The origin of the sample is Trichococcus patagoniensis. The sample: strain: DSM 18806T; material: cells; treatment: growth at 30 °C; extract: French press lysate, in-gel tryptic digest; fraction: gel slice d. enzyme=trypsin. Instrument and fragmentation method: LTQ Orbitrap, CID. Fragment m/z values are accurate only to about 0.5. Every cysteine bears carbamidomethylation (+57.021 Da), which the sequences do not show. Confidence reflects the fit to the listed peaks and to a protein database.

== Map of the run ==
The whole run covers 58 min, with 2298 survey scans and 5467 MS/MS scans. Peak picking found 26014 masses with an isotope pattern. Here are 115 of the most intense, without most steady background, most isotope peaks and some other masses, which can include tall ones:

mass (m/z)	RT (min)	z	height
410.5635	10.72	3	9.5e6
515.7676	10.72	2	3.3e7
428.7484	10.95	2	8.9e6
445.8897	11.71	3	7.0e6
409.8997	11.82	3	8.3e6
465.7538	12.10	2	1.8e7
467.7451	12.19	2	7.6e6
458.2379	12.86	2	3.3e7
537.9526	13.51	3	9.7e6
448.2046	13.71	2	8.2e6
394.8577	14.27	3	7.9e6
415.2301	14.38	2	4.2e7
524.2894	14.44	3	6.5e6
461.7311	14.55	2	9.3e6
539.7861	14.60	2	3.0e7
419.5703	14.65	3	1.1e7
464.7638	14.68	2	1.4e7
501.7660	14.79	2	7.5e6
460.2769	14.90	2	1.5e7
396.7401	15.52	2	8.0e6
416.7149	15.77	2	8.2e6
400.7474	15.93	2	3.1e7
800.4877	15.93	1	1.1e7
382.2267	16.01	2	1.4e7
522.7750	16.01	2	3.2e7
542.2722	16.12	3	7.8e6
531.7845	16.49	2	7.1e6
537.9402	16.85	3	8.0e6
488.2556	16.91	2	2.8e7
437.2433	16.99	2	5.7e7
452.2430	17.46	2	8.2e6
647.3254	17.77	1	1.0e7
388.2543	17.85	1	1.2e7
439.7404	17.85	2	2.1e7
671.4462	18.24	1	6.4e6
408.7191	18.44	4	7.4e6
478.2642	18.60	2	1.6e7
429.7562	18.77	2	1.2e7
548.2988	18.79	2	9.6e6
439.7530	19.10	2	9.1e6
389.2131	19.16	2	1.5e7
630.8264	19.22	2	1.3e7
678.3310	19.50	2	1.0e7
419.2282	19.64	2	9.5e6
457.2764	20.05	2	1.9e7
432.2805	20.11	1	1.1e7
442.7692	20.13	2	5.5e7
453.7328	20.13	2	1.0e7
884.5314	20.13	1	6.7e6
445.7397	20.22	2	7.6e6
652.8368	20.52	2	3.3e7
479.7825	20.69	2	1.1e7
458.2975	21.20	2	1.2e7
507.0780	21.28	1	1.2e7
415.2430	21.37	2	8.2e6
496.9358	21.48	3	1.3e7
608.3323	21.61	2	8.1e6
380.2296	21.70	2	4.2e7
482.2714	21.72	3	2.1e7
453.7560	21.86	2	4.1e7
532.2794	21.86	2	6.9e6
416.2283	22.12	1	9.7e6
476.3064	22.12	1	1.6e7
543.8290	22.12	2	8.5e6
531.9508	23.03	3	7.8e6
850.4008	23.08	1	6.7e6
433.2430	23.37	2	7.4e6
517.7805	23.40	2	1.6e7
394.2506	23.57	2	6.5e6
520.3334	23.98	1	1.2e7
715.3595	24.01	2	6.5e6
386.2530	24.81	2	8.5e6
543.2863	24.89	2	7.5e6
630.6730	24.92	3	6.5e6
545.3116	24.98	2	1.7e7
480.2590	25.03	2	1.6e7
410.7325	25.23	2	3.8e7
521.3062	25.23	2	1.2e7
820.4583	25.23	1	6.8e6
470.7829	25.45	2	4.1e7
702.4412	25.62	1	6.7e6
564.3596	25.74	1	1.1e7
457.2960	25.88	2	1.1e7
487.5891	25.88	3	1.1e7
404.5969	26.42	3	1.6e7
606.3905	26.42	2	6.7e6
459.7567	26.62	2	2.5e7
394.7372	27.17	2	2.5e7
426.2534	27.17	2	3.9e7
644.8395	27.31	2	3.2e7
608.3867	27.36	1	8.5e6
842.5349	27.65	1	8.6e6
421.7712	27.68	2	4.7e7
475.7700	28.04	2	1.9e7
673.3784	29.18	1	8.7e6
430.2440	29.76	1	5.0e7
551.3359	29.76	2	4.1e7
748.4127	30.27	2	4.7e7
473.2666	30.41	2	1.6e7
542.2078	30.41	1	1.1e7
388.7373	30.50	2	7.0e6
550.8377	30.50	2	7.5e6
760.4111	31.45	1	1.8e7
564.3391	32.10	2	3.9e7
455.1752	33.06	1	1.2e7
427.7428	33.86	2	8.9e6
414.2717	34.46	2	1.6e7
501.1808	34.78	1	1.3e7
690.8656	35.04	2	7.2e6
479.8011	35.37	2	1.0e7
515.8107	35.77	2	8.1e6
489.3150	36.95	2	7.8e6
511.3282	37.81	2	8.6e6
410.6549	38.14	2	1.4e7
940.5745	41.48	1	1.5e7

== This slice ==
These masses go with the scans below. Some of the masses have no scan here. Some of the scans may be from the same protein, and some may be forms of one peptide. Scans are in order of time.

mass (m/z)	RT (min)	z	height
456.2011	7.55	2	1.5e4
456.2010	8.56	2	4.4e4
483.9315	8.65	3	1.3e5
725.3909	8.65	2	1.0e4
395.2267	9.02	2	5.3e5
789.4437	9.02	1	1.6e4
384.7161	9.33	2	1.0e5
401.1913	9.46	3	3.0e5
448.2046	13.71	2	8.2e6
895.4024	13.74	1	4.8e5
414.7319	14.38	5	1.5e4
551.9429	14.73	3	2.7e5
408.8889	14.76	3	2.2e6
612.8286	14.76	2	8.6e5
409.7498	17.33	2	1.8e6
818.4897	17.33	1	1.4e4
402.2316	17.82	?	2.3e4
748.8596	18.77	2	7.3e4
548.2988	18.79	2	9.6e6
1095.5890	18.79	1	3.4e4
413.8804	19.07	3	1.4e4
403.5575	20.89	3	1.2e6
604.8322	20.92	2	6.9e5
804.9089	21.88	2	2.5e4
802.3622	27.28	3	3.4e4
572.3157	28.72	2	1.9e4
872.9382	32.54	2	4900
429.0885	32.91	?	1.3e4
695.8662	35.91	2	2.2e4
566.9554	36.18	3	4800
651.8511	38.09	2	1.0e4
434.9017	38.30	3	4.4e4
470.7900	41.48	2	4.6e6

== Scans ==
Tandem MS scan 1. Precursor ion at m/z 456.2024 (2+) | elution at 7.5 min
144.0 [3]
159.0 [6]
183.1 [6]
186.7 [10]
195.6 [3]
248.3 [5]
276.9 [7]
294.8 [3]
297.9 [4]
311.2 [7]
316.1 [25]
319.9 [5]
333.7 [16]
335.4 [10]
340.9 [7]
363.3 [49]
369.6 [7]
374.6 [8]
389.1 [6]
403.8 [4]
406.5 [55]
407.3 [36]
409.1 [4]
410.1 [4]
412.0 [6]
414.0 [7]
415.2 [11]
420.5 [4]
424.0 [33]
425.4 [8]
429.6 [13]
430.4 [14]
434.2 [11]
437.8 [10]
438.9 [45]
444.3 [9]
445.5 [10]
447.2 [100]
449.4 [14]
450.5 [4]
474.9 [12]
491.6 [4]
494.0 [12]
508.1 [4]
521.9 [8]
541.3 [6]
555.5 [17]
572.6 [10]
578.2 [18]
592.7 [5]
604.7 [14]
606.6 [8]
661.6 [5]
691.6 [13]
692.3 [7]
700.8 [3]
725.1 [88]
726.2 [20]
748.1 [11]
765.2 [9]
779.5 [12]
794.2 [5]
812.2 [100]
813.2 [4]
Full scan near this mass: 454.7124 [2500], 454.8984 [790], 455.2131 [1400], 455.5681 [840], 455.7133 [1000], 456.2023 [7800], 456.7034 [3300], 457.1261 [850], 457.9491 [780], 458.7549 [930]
Top hit: VSM[Oxidation]ENGMK
ID confidence: confident
Not ruled out: none close
Interpreted peaks: prec-H2O^2 = 447.2, y7 = 812.2, y6 = 725.1, y7^2 = 406.5, y6^2 = 363.3, b3-H2O = 316.1, y6 isotope = 726.2, y5 = 578.2, b7-NH3 = 748.1, b7 = 765.2, a2 = 159.0, y7-H2O = 794.2, y7 isotope = 813.2

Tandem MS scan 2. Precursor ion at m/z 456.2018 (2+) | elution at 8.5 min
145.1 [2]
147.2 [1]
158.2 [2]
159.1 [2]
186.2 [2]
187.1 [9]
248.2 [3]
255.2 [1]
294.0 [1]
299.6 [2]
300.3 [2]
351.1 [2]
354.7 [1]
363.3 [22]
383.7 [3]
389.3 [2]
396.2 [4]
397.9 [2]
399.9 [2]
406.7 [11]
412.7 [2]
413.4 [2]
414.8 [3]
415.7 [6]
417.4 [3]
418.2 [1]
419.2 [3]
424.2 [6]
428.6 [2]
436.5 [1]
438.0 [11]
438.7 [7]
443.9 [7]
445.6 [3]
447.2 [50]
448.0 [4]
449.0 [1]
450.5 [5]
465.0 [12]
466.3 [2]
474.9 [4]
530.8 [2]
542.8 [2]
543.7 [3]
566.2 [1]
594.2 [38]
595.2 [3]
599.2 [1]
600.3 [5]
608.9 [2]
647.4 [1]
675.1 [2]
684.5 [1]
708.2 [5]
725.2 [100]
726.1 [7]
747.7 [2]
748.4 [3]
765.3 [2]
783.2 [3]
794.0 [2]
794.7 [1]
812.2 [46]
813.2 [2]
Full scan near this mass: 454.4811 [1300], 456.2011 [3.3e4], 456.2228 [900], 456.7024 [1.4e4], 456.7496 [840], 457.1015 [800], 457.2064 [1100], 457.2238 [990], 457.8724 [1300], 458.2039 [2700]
Same precursor as scan 1. A modification may sit on another residue here, which would move the fragments between the two sites. Shared peaks include that scan's y6, y6^2, y7 and y7^2.
Top hit: VSMENGM[Oxidation]K
ID confidence: confident
Not ruled out: none close
Interpreted peaks: y6 = 725.2, prec-H2O^2 = 447.2, y7 = 812.2, y5 = 594.2, y6^2 = 363.3, y4 = 465.0, y7^2 = 406.7, b2 = 187.1, y6 isotope = 726.1, y6-NH3 = 708.2, b6-H2O = 600.3, a4 = 419.2, y5 isotope = 595.2, y3 = 351.1, y7 isotope = 813.2

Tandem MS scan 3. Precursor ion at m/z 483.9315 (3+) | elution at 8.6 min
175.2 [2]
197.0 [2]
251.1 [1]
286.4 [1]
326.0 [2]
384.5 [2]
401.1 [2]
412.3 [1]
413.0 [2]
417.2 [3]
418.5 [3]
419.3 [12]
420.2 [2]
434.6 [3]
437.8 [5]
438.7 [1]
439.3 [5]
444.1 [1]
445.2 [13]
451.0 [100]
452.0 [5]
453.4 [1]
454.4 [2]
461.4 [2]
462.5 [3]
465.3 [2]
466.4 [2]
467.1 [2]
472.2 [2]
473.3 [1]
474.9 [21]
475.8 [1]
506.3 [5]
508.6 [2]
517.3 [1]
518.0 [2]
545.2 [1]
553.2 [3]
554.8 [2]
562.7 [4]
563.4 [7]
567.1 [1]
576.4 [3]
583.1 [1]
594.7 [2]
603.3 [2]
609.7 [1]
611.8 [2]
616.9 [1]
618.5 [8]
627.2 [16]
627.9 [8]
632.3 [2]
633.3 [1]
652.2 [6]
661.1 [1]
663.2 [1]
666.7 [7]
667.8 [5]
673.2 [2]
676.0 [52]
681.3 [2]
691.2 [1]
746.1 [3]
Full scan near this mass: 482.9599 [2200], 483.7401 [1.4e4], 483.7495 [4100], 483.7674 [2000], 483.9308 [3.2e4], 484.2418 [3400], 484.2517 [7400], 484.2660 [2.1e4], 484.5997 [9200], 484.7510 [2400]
Top hit: VPELHKNNTGAAAK
ID confidence: confident
Not ruled out: none close
Interpreted peaks: y13^3 = 451.0, y13^2 = 676.0, y12^2 = 627.2, y13-H2O^3 = 445.2, b4 = 439.3, y10^2 = 506.3, y9^2 = 437.8, y5 = 417.2, b5 = 576.4

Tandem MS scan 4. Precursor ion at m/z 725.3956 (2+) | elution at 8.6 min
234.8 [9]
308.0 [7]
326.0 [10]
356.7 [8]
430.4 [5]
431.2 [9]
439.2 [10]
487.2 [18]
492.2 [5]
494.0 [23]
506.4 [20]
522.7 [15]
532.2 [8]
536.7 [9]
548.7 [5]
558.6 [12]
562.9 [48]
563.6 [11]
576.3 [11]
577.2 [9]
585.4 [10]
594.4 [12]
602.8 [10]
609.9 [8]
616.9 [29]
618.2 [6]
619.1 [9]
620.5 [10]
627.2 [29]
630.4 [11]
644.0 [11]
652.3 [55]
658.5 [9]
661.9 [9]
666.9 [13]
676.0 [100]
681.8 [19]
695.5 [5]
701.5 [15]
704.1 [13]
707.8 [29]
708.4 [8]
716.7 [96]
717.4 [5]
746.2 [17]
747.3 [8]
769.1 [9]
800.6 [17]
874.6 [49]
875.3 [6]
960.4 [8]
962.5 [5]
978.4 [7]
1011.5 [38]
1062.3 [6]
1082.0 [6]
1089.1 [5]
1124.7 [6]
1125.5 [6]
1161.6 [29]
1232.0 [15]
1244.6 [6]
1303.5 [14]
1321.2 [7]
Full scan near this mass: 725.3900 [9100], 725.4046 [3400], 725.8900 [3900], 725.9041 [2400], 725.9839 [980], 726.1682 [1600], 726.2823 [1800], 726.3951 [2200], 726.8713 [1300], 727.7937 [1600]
The same neutral mass as scan 3, in a different charge state and at about the same time. Recurring here: that scan's b4, b5, y10^2, y12^2 and y13^2.
Top hit: VPELHKNNTGAAAK
ID confidence: confident
Not ruled out: none close
Interpreted peaks: y13^2 = 676.0, prec-H2O^2 = 716.7, b13^2 = 652.3, y9 = 874.6, y11^2 = 562.9, y10 = 1011.5, b11 = 1161.6, b12^2 = 616.9, y12^2 = 627.2, y10^2 = 506.4, y8 = 746.2, b13 = 1303.5, b6 = 704.1, b5 = 576.3, b3 = 326.0, b4 = 439.2, y8 isotope = 747.3, b3-H2O = 308.0, y11 = 1124.7, y12-H2O^2 = 618.2

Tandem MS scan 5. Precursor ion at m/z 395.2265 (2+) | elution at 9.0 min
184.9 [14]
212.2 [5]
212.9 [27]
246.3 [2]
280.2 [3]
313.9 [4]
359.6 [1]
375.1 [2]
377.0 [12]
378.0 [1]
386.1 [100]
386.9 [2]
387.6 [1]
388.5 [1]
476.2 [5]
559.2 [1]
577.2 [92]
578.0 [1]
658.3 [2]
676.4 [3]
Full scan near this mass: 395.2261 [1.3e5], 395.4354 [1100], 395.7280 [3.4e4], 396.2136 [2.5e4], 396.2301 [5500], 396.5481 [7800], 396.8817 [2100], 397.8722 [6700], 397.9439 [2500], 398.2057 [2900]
Top hit: IVTTEAR
ID confidence: confident
Not ruled out: none close
Interpreted peaks: prec-H2O^2 = 386.1, y5 = 577.2, b2 = 212.9, a2 = 184.9, y4 = 476.2, b3 = 313.9, y6 = 676.4, y5-H2O^2 = 280.2, y3 = 375.1, y6-H2O = 658.3

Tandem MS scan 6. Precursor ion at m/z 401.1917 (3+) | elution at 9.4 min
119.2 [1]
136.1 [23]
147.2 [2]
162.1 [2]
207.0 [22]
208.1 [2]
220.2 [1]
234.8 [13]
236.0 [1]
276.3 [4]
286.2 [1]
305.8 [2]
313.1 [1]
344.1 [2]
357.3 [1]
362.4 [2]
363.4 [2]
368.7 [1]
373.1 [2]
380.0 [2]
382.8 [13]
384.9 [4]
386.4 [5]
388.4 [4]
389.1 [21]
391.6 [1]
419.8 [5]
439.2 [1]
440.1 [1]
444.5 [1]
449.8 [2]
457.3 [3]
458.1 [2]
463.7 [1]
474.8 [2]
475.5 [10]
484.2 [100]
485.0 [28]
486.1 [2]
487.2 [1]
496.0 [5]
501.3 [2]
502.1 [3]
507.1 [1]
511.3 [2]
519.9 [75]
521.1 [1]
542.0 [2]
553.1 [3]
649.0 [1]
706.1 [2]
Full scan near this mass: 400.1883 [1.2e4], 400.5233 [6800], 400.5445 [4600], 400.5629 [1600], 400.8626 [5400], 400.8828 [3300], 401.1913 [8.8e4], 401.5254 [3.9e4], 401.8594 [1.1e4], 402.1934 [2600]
Top hit: YAERQ[Deamidated]GGYTR
ID confidence: probable
Not ruled out: none close
Interpreted peaks: y8^2 = 484.2, b4 or y9^2 = 519.9, a2 = 207.0, b2 = 234.8, y8-NH3^2 or y8-H2O^2 = 475.5, y7^2 = 419.8, y4 = 496.0, y5 = 553.1, b4-H2O = 502.1

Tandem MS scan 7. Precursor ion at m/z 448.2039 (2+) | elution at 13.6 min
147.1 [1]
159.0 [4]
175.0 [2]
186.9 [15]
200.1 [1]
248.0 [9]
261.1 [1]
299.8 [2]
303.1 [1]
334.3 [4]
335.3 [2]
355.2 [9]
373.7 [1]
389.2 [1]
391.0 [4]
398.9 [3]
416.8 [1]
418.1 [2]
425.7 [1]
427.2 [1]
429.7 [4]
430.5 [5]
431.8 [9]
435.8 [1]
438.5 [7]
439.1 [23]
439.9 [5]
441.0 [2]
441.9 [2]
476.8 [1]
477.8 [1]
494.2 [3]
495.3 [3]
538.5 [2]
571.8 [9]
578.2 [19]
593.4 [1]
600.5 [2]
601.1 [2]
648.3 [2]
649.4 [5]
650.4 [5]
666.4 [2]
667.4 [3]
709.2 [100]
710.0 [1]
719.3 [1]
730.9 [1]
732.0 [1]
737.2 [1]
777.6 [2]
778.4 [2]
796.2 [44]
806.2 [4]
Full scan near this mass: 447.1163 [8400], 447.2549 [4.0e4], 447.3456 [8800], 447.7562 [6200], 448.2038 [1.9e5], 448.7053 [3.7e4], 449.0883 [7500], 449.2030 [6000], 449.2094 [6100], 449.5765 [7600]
Relative to scan 2, the neutral mass is about 16.00 Da lighter. Shared peaks include that scan's b2. Moved by the same mass, divided by the ion's charge: that scan's y5 to 578.2, y6 to 709.2, y6^2 to 355.2, y7 to 796.2.
Top hit: VSMENGMK
ID confidence: probable
Not ruled out: none close
Interpreted peaks: y6 = 709.2, y7 = 796.2, prec-H2O^2 = 439.1, y5 = 578.2, b2 = 186.9, y6^2 = 355.2, a2 = 159.0, y7-H2O = 778.4

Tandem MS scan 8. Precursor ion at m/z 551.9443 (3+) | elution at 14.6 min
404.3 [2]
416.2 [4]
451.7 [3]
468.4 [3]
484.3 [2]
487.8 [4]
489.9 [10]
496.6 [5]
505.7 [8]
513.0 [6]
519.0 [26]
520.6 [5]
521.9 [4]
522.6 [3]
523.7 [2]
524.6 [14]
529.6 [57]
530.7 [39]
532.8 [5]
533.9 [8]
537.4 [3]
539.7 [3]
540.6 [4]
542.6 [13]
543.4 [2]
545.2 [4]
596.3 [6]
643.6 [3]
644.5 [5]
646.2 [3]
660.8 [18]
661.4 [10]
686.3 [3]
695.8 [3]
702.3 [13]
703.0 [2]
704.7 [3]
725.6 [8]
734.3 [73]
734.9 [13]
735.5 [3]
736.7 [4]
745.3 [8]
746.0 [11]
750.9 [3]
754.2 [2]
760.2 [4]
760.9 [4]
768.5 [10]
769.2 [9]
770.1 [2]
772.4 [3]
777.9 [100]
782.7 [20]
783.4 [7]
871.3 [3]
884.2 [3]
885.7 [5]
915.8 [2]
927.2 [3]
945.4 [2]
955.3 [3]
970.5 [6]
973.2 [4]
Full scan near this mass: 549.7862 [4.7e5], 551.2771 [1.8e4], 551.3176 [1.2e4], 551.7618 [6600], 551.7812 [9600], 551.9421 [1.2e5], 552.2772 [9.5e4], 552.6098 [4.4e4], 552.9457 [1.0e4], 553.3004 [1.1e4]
Top hit: VSM[Oxidation]ENGM[Oxidation]KTVEVAVK
ID confidence: confident
Not ruled out: none close
Interpreted peaks: y14^2 = 777.9, y13^2 = 734.3, y14^3 = 519.0, y6 = 644.5, y4 = 416.2

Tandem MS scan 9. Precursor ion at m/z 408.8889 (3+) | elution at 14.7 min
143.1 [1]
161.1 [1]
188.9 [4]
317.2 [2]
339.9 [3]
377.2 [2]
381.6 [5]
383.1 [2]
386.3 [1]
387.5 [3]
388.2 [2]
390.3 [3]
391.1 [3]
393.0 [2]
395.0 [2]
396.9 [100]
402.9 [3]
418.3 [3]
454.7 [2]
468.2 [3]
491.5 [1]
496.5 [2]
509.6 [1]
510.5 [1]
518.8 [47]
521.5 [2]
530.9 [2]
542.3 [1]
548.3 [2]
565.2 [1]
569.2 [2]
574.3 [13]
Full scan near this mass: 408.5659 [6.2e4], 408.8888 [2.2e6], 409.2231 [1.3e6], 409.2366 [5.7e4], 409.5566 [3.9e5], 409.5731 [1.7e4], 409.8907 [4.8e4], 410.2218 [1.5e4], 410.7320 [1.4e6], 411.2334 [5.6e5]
Top hit: STTEKM[Oxidation]ITLGK
ID confidence: confident
Not ruled out: none close
Interpreted peaks: y9^2 = 518.8, b2 = 188.9, y8^2 = 468.2, a4 = 391.1, y6^2 = 339.9, prec-H2O^3 = 402.9, y4 = 418.3, y10^2 = 569.2

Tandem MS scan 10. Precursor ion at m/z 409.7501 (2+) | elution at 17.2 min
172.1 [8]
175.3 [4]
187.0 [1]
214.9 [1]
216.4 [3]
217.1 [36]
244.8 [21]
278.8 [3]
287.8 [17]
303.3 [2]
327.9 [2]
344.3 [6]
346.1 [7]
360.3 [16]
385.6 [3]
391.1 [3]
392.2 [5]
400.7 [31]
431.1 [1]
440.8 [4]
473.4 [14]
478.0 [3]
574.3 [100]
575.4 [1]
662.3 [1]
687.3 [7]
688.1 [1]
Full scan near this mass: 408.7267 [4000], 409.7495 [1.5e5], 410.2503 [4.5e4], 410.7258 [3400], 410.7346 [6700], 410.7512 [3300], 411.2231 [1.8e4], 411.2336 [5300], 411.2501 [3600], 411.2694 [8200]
Top hit: MITLGKR
ID confidence: confident
Not ruled out: none close
Interpreted peaks: y5 = 574.3, a2 = 217.1, prec-H2O^2 = 400.7, b2 = 244.8, y5^2 = 287.8, y3 = 360.3, y4 = 473.4, b3 = 346.1, y6 = 687.3, y6^2 = 344.3, y1 = 175.3, y5-H2O^2 = 278.8, y2 = 303.3, y5 isotope = 575.4

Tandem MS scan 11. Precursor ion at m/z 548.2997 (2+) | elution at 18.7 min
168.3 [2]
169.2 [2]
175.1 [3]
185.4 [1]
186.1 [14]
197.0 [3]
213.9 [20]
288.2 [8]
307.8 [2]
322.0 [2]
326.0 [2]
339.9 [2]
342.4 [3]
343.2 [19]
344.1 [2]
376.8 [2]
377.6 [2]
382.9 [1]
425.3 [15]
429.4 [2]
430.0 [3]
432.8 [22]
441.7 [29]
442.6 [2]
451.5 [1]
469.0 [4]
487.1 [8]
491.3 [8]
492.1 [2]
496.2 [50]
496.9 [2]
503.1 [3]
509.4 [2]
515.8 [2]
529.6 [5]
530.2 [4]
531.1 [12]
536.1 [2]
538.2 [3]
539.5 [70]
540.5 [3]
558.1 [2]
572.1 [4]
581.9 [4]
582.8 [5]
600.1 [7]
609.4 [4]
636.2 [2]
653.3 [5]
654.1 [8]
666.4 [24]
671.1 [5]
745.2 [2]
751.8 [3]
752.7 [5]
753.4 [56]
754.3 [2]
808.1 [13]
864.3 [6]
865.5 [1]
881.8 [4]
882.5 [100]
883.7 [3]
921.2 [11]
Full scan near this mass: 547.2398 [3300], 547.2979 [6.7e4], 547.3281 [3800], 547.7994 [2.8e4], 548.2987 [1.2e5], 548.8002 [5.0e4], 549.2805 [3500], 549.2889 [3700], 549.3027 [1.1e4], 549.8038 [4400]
Top hit: NVESGIAHIR
ID confidence: confident
Not ruled out: none close
Interpreted peaks: y8 = 882.5, prec-H2O^2 = 539.5, y7 = 753.4, y4 = 496.2, y8^2 = 441.7, y6 = 666.4, y8-H2O^2 = 432.8, b2 = 213.9, b3 = 343.2, y3 = 425.3, a2 = 186.1, b8 = 808.1, b9 = 921.2, b7-NH3 = 654.1, y2 = 288.2, y9^2 = 491.3, b5 = 487.1, b6 = 600.1, y8-H2O = 864.3, b7-H2O = 653.3, b7 = 671.1, b5-H2O = 469.0, y5 = 609.4, y8 isotope = 883.7, b2-NH3 = 197.0, y1 = 175.1, b4 = 430.0, b3-NH3 = 326.0, y7 isotope = 754.3

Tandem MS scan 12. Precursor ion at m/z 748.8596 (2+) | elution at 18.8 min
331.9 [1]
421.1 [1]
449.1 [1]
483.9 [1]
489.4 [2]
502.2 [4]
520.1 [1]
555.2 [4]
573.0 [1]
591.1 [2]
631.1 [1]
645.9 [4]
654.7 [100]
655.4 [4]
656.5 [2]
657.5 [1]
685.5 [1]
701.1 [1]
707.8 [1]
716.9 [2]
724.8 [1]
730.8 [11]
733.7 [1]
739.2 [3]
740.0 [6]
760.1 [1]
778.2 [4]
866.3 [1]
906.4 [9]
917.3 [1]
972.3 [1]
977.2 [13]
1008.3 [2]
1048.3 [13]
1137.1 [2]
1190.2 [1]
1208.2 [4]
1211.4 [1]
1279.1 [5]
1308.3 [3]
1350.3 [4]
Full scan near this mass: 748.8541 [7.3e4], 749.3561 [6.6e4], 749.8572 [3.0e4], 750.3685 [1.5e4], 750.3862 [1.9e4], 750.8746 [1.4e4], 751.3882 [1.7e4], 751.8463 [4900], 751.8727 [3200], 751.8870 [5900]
Top hit: STPYAAQM[Oxidation]AAEAAAK
ID confidence: confident
Not ruled out: none close
Interpreted peaks: y13^2 = 654.7, y11 = 1048.3, y10 = 977.2, y9 = 906.4, y13-H2O^2 = 645.9, b12 = 1208.2, b14 = 1350.3, y8 = 778.2, b5-H2O = 502.2, y13 = 1308.3, b11 = 1137.1, b10 = 1008.3

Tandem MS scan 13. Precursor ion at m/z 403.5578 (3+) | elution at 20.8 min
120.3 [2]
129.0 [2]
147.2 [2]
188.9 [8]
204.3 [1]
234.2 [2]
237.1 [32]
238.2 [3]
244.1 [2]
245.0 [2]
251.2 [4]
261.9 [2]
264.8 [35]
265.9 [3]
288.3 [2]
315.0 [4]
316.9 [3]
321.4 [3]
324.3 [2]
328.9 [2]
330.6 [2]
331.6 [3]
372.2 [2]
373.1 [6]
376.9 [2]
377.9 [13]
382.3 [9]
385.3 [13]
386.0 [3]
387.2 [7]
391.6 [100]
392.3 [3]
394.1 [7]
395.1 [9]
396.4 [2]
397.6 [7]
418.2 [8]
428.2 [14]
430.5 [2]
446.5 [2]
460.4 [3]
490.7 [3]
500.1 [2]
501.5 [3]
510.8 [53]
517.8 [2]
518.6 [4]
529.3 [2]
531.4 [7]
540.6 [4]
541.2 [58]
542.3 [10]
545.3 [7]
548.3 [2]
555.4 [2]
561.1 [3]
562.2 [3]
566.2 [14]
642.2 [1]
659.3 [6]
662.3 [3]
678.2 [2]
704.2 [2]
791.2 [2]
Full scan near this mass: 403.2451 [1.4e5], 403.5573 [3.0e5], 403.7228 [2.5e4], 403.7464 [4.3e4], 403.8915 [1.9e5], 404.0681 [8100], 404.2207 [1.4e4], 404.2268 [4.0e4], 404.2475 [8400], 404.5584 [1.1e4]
Compared with scan 9, this peptide measures about 15.99 Da lighter. Shared peaks include that scan's y4. Moved by the same mass, divided by the ion's charge: scan 9's y8^2 to 460.4, y9^2 to 510.8.
Top hit: STTEKMITLGK
ID confidence: confident
Not ruled out: none close
Interpreted peaks: y9^2 = 510.8, y4 = 418.2, y5 = 531.4, y8^2 = 460.4, y6 = 662.3, b6 = 678.2, b7 = 791.2

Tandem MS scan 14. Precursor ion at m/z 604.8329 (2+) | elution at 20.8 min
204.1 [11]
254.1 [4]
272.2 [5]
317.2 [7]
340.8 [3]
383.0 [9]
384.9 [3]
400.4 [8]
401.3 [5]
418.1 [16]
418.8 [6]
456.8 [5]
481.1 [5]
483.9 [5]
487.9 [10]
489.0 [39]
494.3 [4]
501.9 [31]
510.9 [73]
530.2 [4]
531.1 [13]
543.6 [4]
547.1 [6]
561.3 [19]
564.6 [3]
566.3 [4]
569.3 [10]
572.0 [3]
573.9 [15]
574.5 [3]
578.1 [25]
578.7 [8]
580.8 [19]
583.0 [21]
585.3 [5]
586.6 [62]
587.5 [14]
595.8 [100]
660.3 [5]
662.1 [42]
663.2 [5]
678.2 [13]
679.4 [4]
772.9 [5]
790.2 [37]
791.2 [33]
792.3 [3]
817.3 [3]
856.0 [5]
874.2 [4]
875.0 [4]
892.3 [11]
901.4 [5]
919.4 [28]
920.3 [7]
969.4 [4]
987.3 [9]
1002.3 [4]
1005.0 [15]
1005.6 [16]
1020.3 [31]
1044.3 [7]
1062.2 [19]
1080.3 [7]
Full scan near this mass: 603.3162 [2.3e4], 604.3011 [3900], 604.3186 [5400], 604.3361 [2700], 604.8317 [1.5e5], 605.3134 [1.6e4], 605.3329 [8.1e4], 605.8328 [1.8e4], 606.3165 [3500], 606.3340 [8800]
Same neutral mass as scan 13, at another charge and at about the same time. Shared peaks include that scan's b6, y4, y5, y6 and y9^2.
Top hit: STTEKMITLGK
ID confidence: confident
Not ruled out: none close
Interpreted peaks: prec-H2O^2 = 595.8, y9^2 = 510.9, y6 = 662.1, y7 = 790.2, y9 = 1020.3, y8 = 919.4, y10^2 = 561.3, b10 = 1062.2, y4 = 418.1, y5 = 531.1, b6 = 678.2, b8 = 892.3, y2 = 204.1, b9-H2O = 987.3, y3 = 317.2, b10-H2O = 1044.3, y8 isotope = 920.3, b5 = 547.1, y8-H2O = 901.4, y6 isotope = 663.2, b8-H2O = 874.2, y9-H2O = 1002.3

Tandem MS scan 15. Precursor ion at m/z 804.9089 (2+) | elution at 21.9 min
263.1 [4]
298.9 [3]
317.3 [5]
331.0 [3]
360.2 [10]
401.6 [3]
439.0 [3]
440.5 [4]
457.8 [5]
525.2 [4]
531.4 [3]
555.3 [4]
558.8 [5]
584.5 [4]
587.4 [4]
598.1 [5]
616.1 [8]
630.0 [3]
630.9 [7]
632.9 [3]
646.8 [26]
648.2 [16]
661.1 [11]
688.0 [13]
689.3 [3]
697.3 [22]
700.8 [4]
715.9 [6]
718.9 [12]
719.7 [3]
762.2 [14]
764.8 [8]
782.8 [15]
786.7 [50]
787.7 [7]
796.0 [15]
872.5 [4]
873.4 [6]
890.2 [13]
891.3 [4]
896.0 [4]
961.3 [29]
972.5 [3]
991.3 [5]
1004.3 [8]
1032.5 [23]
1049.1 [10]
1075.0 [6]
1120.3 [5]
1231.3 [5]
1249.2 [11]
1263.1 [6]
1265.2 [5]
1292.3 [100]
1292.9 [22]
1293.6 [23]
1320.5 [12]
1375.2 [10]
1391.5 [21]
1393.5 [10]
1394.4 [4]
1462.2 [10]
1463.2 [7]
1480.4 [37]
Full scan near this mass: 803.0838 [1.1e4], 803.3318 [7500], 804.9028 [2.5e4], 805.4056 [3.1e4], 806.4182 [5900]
Relative to scan 12, this peptide measures about 112.10 Da heavier. Shifted by that mass: that scan's b10 to 1120.3 (b11 here), b11 to 1249.2 (b12 here), b12 to 1320.5 (b13 here), y8 to 890.2 (y9 here).
Top hit: KSTPYAAQMAAEAAAK
ID confidence: confident
Not ruled out: none close
Interpreted peaks: y13 = 1292.3, y15 = 1480.4, y10 = 961.3, y13^2 = 646.8, y11 = 1032.5, y14^2 = 697.3, b14 = 1391.5, b6 = 648.2, prec-H2O^2 = 796.0, y8 = 762.2, y9 = 890.2, b7 = 718.9, b13 = 1320.5, b12 = 1249.2, y14 = 1393.5, y4 = 360.2, b10 = 1049.1, b12-H2O = 1231.3, y12^2 = 598.1, b11 = 1120.3, y9 isotope = 891.3, y14 isotope = 1394.4, b3-H2O = 298.9

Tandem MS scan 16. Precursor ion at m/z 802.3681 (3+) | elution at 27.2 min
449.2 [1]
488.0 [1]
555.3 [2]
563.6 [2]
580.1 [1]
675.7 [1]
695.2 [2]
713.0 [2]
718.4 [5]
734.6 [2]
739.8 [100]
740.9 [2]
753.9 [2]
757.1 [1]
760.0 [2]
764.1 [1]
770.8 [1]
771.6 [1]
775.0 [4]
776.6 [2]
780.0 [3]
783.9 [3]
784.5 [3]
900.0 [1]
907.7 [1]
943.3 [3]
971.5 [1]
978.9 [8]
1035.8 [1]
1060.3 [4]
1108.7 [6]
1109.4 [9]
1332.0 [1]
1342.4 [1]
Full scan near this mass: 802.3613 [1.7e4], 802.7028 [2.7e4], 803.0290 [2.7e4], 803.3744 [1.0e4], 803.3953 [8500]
Top hit: STPYAAQM[Oxidation]AAEAAAKVSM[Dioxidation]ENGMK
ID confidence: possible
Not ruled out: STPYAAQM[Oxidation]AAEAAAKVSMENGM[Dioxidation]K, unlikely
Interpreted peaks, assuming the first: b15^2 or y21^3 = 739.8, y21^2 or y10-NH3 = 1109.4, y20^2 = 1060.3, y18^2 = 943.3

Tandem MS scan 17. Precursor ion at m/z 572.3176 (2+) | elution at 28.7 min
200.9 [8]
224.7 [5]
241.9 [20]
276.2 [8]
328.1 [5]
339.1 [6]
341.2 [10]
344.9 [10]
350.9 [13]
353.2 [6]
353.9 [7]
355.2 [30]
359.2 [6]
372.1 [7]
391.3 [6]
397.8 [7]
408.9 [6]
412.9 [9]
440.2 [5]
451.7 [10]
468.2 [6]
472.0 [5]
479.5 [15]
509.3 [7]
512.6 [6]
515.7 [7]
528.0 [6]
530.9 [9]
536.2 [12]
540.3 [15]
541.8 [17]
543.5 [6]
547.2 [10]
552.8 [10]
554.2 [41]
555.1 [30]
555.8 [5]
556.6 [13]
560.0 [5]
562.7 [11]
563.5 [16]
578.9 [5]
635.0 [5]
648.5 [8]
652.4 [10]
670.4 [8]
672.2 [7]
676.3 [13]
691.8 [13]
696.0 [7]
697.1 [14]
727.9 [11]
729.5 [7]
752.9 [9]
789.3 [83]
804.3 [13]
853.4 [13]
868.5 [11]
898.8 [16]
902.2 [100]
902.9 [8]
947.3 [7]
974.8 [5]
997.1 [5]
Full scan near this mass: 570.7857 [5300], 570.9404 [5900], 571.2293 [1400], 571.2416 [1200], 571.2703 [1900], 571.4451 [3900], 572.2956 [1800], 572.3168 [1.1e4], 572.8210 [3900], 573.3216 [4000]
Top hit: LQIIEVGDEK
ID confidence: confident
Not ruled out: none close
Interpreted peaks: y8 = 902.2, y7 = 789.3, b3 = 355.2, b2 = 241.9, prec-H2O^2 = 563.5, y6 = 676.3, b8 = 868.5, y5 = 547.2, y8^2 = 451.7, y2 = 276.2, y9^2 = 515.7, b4 = 468.2, a4 = 440.2

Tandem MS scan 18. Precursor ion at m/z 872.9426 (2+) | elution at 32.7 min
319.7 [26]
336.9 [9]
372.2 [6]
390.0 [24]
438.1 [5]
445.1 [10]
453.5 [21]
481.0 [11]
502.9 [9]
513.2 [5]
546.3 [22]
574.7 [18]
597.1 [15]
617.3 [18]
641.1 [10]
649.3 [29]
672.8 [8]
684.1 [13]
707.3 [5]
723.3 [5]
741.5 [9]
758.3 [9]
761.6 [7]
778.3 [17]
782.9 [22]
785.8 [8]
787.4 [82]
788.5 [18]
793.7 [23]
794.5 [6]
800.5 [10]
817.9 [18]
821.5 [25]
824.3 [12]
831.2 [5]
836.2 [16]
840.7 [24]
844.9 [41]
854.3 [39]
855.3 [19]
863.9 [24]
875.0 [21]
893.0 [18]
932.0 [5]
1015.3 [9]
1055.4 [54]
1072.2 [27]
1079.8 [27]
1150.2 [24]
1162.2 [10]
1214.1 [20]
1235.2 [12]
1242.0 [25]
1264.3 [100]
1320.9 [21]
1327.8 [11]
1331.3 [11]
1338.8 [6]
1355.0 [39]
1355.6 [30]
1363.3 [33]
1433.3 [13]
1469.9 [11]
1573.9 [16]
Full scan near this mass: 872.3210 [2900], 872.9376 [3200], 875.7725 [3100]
Top hit: GNPLVNAM[Oxidation]CVGLIDQK
ID confidence: confident
Not ruled out: none close
Interpreted peaks: y11 = 1264.3, y14^2 = 787.4, y15^2 = 844.9, y12 = 1363.3, b13 = 1355.6, b7-NH3 = 649.3, b10 = 1072.2, y3 = 390.0, y10 = 1150.2, prec-H2O^2 = 863.9, b5 = 481.0, y4 = 502.9, y3-H2O = 372.2

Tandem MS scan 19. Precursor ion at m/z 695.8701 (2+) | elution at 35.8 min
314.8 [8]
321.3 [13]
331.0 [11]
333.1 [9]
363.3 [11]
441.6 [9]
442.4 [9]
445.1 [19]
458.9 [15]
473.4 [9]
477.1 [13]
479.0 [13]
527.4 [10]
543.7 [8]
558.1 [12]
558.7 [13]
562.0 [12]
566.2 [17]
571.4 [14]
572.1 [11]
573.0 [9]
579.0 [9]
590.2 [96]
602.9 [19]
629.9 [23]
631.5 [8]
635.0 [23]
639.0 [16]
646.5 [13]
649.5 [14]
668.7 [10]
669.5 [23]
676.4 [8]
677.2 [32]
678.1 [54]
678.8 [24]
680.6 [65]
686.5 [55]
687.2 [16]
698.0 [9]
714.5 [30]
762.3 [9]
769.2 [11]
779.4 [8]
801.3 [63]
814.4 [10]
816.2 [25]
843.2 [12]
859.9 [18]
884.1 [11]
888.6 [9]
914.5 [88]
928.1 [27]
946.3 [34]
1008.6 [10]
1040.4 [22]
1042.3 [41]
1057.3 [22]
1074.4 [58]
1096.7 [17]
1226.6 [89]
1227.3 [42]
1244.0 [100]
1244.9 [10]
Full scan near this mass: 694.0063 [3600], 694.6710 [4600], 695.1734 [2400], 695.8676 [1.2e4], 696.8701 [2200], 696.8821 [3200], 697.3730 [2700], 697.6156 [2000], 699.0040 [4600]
Top hit: unidentified

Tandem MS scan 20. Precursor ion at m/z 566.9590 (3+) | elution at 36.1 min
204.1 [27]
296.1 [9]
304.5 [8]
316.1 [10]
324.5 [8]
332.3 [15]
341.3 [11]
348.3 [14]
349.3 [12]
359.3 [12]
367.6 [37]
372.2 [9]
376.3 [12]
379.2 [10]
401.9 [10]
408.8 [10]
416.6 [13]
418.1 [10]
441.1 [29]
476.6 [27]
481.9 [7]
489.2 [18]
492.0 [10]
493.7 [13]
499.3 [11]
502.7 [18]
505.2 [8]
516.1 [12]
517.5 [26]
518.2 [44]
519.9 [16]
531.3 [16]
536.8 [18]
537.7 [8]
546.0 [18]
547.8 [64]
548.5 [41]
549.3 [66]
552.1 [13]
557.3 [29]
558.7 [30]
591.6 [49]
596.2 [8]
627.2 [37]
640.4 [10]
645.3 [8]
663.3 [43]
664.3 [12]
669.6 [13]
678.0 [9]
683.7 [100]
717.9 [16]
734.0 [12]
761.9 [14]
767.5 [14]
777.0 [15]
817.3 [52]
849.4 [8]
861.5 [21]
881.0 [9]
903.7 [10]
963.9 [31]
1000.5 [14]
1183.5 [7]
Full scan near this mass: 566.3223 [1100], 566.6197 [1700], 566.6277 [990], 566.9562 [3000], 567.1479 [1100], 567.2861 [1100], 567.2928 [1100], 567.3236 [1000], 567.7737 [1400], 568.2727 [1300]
Top hit: IPEQSYVFAM[Oxidation]AIQGK at M+1
ID confidence: confident
Not ruled out: none close
Interpreted peaks: b12^2 = 683.7, b7 = 817.3, b10^2 = 591.6, b9^2 = 518.2, y6 = 663.3, b11^2 = 627.2, y7^2 = 367.6, y8^2 = 441.1, y2 = 204.1, y6^2 or y3 = 332.3, b14-H2O^2 = 767.5, y6 isotope = 664.3, y5 = 516.1, y5-NH3 = 499.3, y6-H2O = 645.3

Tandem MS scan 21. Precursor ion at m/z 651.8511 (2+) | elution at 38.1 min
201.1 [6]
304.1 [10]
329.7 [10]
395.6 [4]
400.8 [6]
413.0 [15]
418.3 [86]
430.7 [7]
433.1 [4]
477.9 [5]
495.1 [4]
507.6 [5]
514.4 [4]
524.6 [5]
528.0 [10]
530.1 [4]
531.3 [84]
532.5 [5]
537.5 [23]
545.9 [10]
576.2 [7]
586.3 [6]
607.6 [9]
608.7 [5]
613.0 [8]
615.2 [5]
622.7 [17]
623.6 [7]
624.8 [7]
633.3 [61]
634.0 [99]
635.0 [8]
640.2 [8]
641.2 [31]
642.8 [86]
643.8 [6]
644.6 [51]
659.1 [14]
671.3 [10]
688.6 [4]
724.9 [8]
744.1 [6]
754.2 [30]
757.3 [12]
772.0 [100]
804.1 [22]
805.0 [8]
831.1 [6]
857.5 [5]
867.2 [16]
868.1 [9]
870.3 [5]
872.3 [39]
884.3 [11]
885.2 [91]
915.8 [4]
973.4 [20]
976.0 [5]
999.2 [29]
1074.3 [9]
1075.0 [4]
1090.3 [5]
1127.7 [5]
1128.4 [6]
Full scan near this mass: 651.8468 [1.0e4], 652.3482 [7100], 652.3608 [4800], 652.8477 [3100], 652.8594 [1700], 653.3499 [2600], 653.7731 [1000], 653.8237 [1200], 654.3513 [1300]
Top hit: DLTTDLLINER
ID confidence: confident
Not ruled out: none close
Interpreted peaks: b7 = 772.0, b8 = 885.2, prec-H2O^2 = 642.8, y3 = 418.3, y4 = 531.3, y7 = 872.3, b6-H2O = 641.2, b7-H2O = 754.2, b9 = 999.2, y9^2 = 537.5, y8 = 973.4, b8-H2O = 867.2, b4-H2O = 413.0, b6 = 659.1, y6 = 757.3, b5-H2O = 528.0, b3 = 329.7, y2 = 304.1, b5 = 545.9, b8-H2O isotope = 868.1, y9 = 1074.3, a2 = 201.1, b10 = 1128.4, y4 isotope = 532.5

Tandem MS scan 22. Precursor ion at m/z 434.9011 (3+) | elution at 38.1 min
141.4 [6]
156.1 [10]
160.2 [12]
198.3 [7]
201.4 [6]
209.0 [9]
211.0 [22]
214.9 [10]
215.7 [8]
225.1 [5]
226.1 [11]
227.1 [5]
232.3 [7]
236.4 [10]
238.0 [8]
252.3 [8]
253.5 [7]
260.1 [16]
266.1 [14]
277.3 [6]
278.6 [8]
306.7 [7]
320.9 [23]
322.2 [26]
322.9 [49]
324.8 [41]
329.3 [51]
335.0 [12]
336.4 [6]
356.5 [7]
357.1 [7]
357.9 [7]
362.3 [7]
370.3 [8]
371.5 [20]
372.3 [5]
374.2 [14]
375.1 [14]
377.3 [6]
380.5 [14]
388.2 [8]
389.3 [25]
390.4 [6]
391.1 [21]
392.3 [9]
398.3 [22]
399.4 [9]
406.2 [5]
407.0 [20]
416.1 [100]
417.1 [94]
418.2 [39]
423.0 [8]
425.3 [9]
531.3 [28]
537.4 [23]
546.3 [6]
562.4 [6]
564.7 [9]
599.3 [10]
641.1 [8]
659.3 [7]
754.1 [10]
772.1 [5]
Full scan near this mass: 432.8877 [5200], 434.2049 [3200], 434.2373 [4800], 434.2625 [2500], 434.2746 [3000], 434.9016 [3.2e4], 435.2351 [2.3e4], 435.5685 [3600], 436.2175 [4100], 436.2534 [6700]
Same neutral mass as scan 21, at another charge and at about the same time. Recurring here: scan 21's b5, b6 and y4.
Top hit: DLTTDLLINER
ID confidence: probable
Not ruled out: none close
Interpreted peaks: y5^2 = 322.9, y4 = 531.3, b2-H2O = 211.0, b10^2 = 564.7, b6 = 659.3, b5 = 546.3

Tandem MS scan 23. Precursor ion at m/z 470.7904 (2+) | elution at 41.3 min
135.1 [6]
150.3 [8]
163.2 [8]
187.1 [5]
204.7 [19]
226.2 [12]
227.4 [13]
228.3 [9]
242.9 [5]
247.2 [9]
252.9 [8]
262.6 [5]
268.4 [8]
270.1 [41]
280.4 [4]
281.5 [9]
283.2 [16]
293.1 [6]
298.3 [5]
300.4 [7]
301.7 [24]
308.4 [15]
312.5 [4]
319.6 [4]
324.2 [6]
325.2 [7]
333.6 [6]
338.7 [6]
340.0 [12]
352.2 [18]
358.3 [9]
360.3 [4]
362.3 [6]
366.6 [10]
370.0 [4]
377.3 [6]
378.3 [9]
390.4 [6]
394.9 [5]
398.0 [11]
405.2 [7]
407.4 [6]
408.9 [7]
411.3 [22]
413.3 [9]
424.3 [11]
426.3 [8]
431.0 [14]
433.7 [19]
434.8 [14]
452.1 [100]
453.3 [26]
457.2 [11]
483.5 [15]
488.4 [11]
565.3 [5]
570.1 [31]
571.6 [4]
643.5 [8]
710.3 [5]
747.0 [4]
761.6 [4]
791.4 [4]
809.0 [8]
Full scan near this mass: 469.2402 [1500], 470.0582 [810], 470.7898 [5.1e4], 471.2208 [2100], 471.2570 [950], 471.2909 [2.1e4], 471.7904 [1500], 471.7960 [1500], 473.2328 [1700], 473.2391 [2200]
Top hit: no confident match

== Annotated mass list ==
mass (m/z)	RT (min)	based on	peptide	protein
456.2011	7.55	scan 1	VSM[Oxidation]ENGMK	rpsK
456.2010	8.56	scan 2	VSMENGM[Oxidation]K	rpsK
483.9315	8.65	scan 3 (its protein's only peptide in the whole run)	VPELHKNNTGAAAK	Glycine zipper family protein (A0A2T5IMX6) (rests on one peptide)
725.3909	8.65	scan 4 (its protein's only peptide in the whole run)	VPELHKNNTGAAAK	Glycine zipper family protein (A0A2T5IMX6) (rests on one peptide)
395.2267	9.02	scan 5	IVTTEAR	rplQ
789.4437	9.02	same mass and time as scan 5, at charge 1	IVTTEAR	rplQ
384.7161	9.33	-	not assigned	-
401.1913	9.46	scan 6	YAERQ[Deamidated]GGYTR	rplQ
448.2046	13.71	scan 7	VSMENGMK	rpsK
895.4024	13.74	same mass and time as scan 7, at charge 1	VSMENGMK	rpsK
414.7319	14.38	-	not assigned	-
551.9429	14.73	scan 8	VSM[Oxidation]ENGM[Oxidation]KTVEVAVK	rpsK
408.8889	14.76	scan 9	STTEKM[Oxidation]ITLGK	rplQ
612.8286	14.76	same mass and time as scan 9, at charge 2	STTEKM[Oxidation]ITLGK	rplQ
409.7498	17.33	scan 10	MITLGKR	rplQ
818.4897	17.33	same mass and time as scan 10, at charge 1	MITLGKR	rplQ
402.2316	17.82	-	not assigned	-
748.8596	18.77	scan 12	STPYAAQM[Oxidation]AAEAAAK	rpsK
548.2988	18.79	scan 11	NVESGIAHIR	rpsK
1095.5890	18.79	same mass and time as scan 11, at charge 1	NVESGIAHIR	rpsK
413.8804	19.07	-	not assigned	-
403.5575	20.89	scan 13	STTEKMITLGK	rplQ
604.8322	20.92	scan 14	STTEKMITLGK	rplQ
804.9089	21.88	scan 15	KSTPYAAQMAAEAAAK	rpsK
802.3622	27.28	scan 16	STPYAAQM[Oxidation]AAEAAAKVSM[Dioxidation]ENGMK (site uncertain)	rpsK
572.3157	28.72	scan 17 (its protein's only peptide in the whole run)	LQIIEVGDEK	rlmH (rests on one peptide)
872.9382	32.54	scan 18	GNPLVNAM[Oxidation]CVGLIDQK	purL
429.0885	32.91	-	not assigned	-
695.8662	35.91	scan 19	not assigned	-
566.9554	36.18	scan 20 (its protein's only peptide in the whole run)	IPEQSYVFAM[Oxidation]AIQGK at M+1	rlmH (rests on one peptide)
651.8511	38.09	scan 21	DLTTDLLINER	rplQ
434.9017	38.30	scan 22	DLTTDLLINER	rplQ
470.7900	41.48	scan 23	not assigned	-

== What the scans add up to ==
- Scans 1, 2, 7, 8, 11, 12, 15 and 16: 6 peptides of Small ribosomal subunit protein uS11 (rpsK, A0A2T5IP70). These scans cover residues 14-23 and 56-86 of its 128 residues.
- Scans 5, 6, 9, 10, 13, 14, 21 and 22: 5 peptides of Large ribosomal subunit protein bL17 (rplQ, A0A2T5IP66). These scans cover residues 19-36, 42-53 and 97-106 of its 126 residues.
- Scans 17 and 20: 2 peptides of Ribosomal RNA large subunit methyltransferase H (rlmH, A0A2T5IEJ0). These scans cover residues 33-42 and 67-81 of its 159 residues.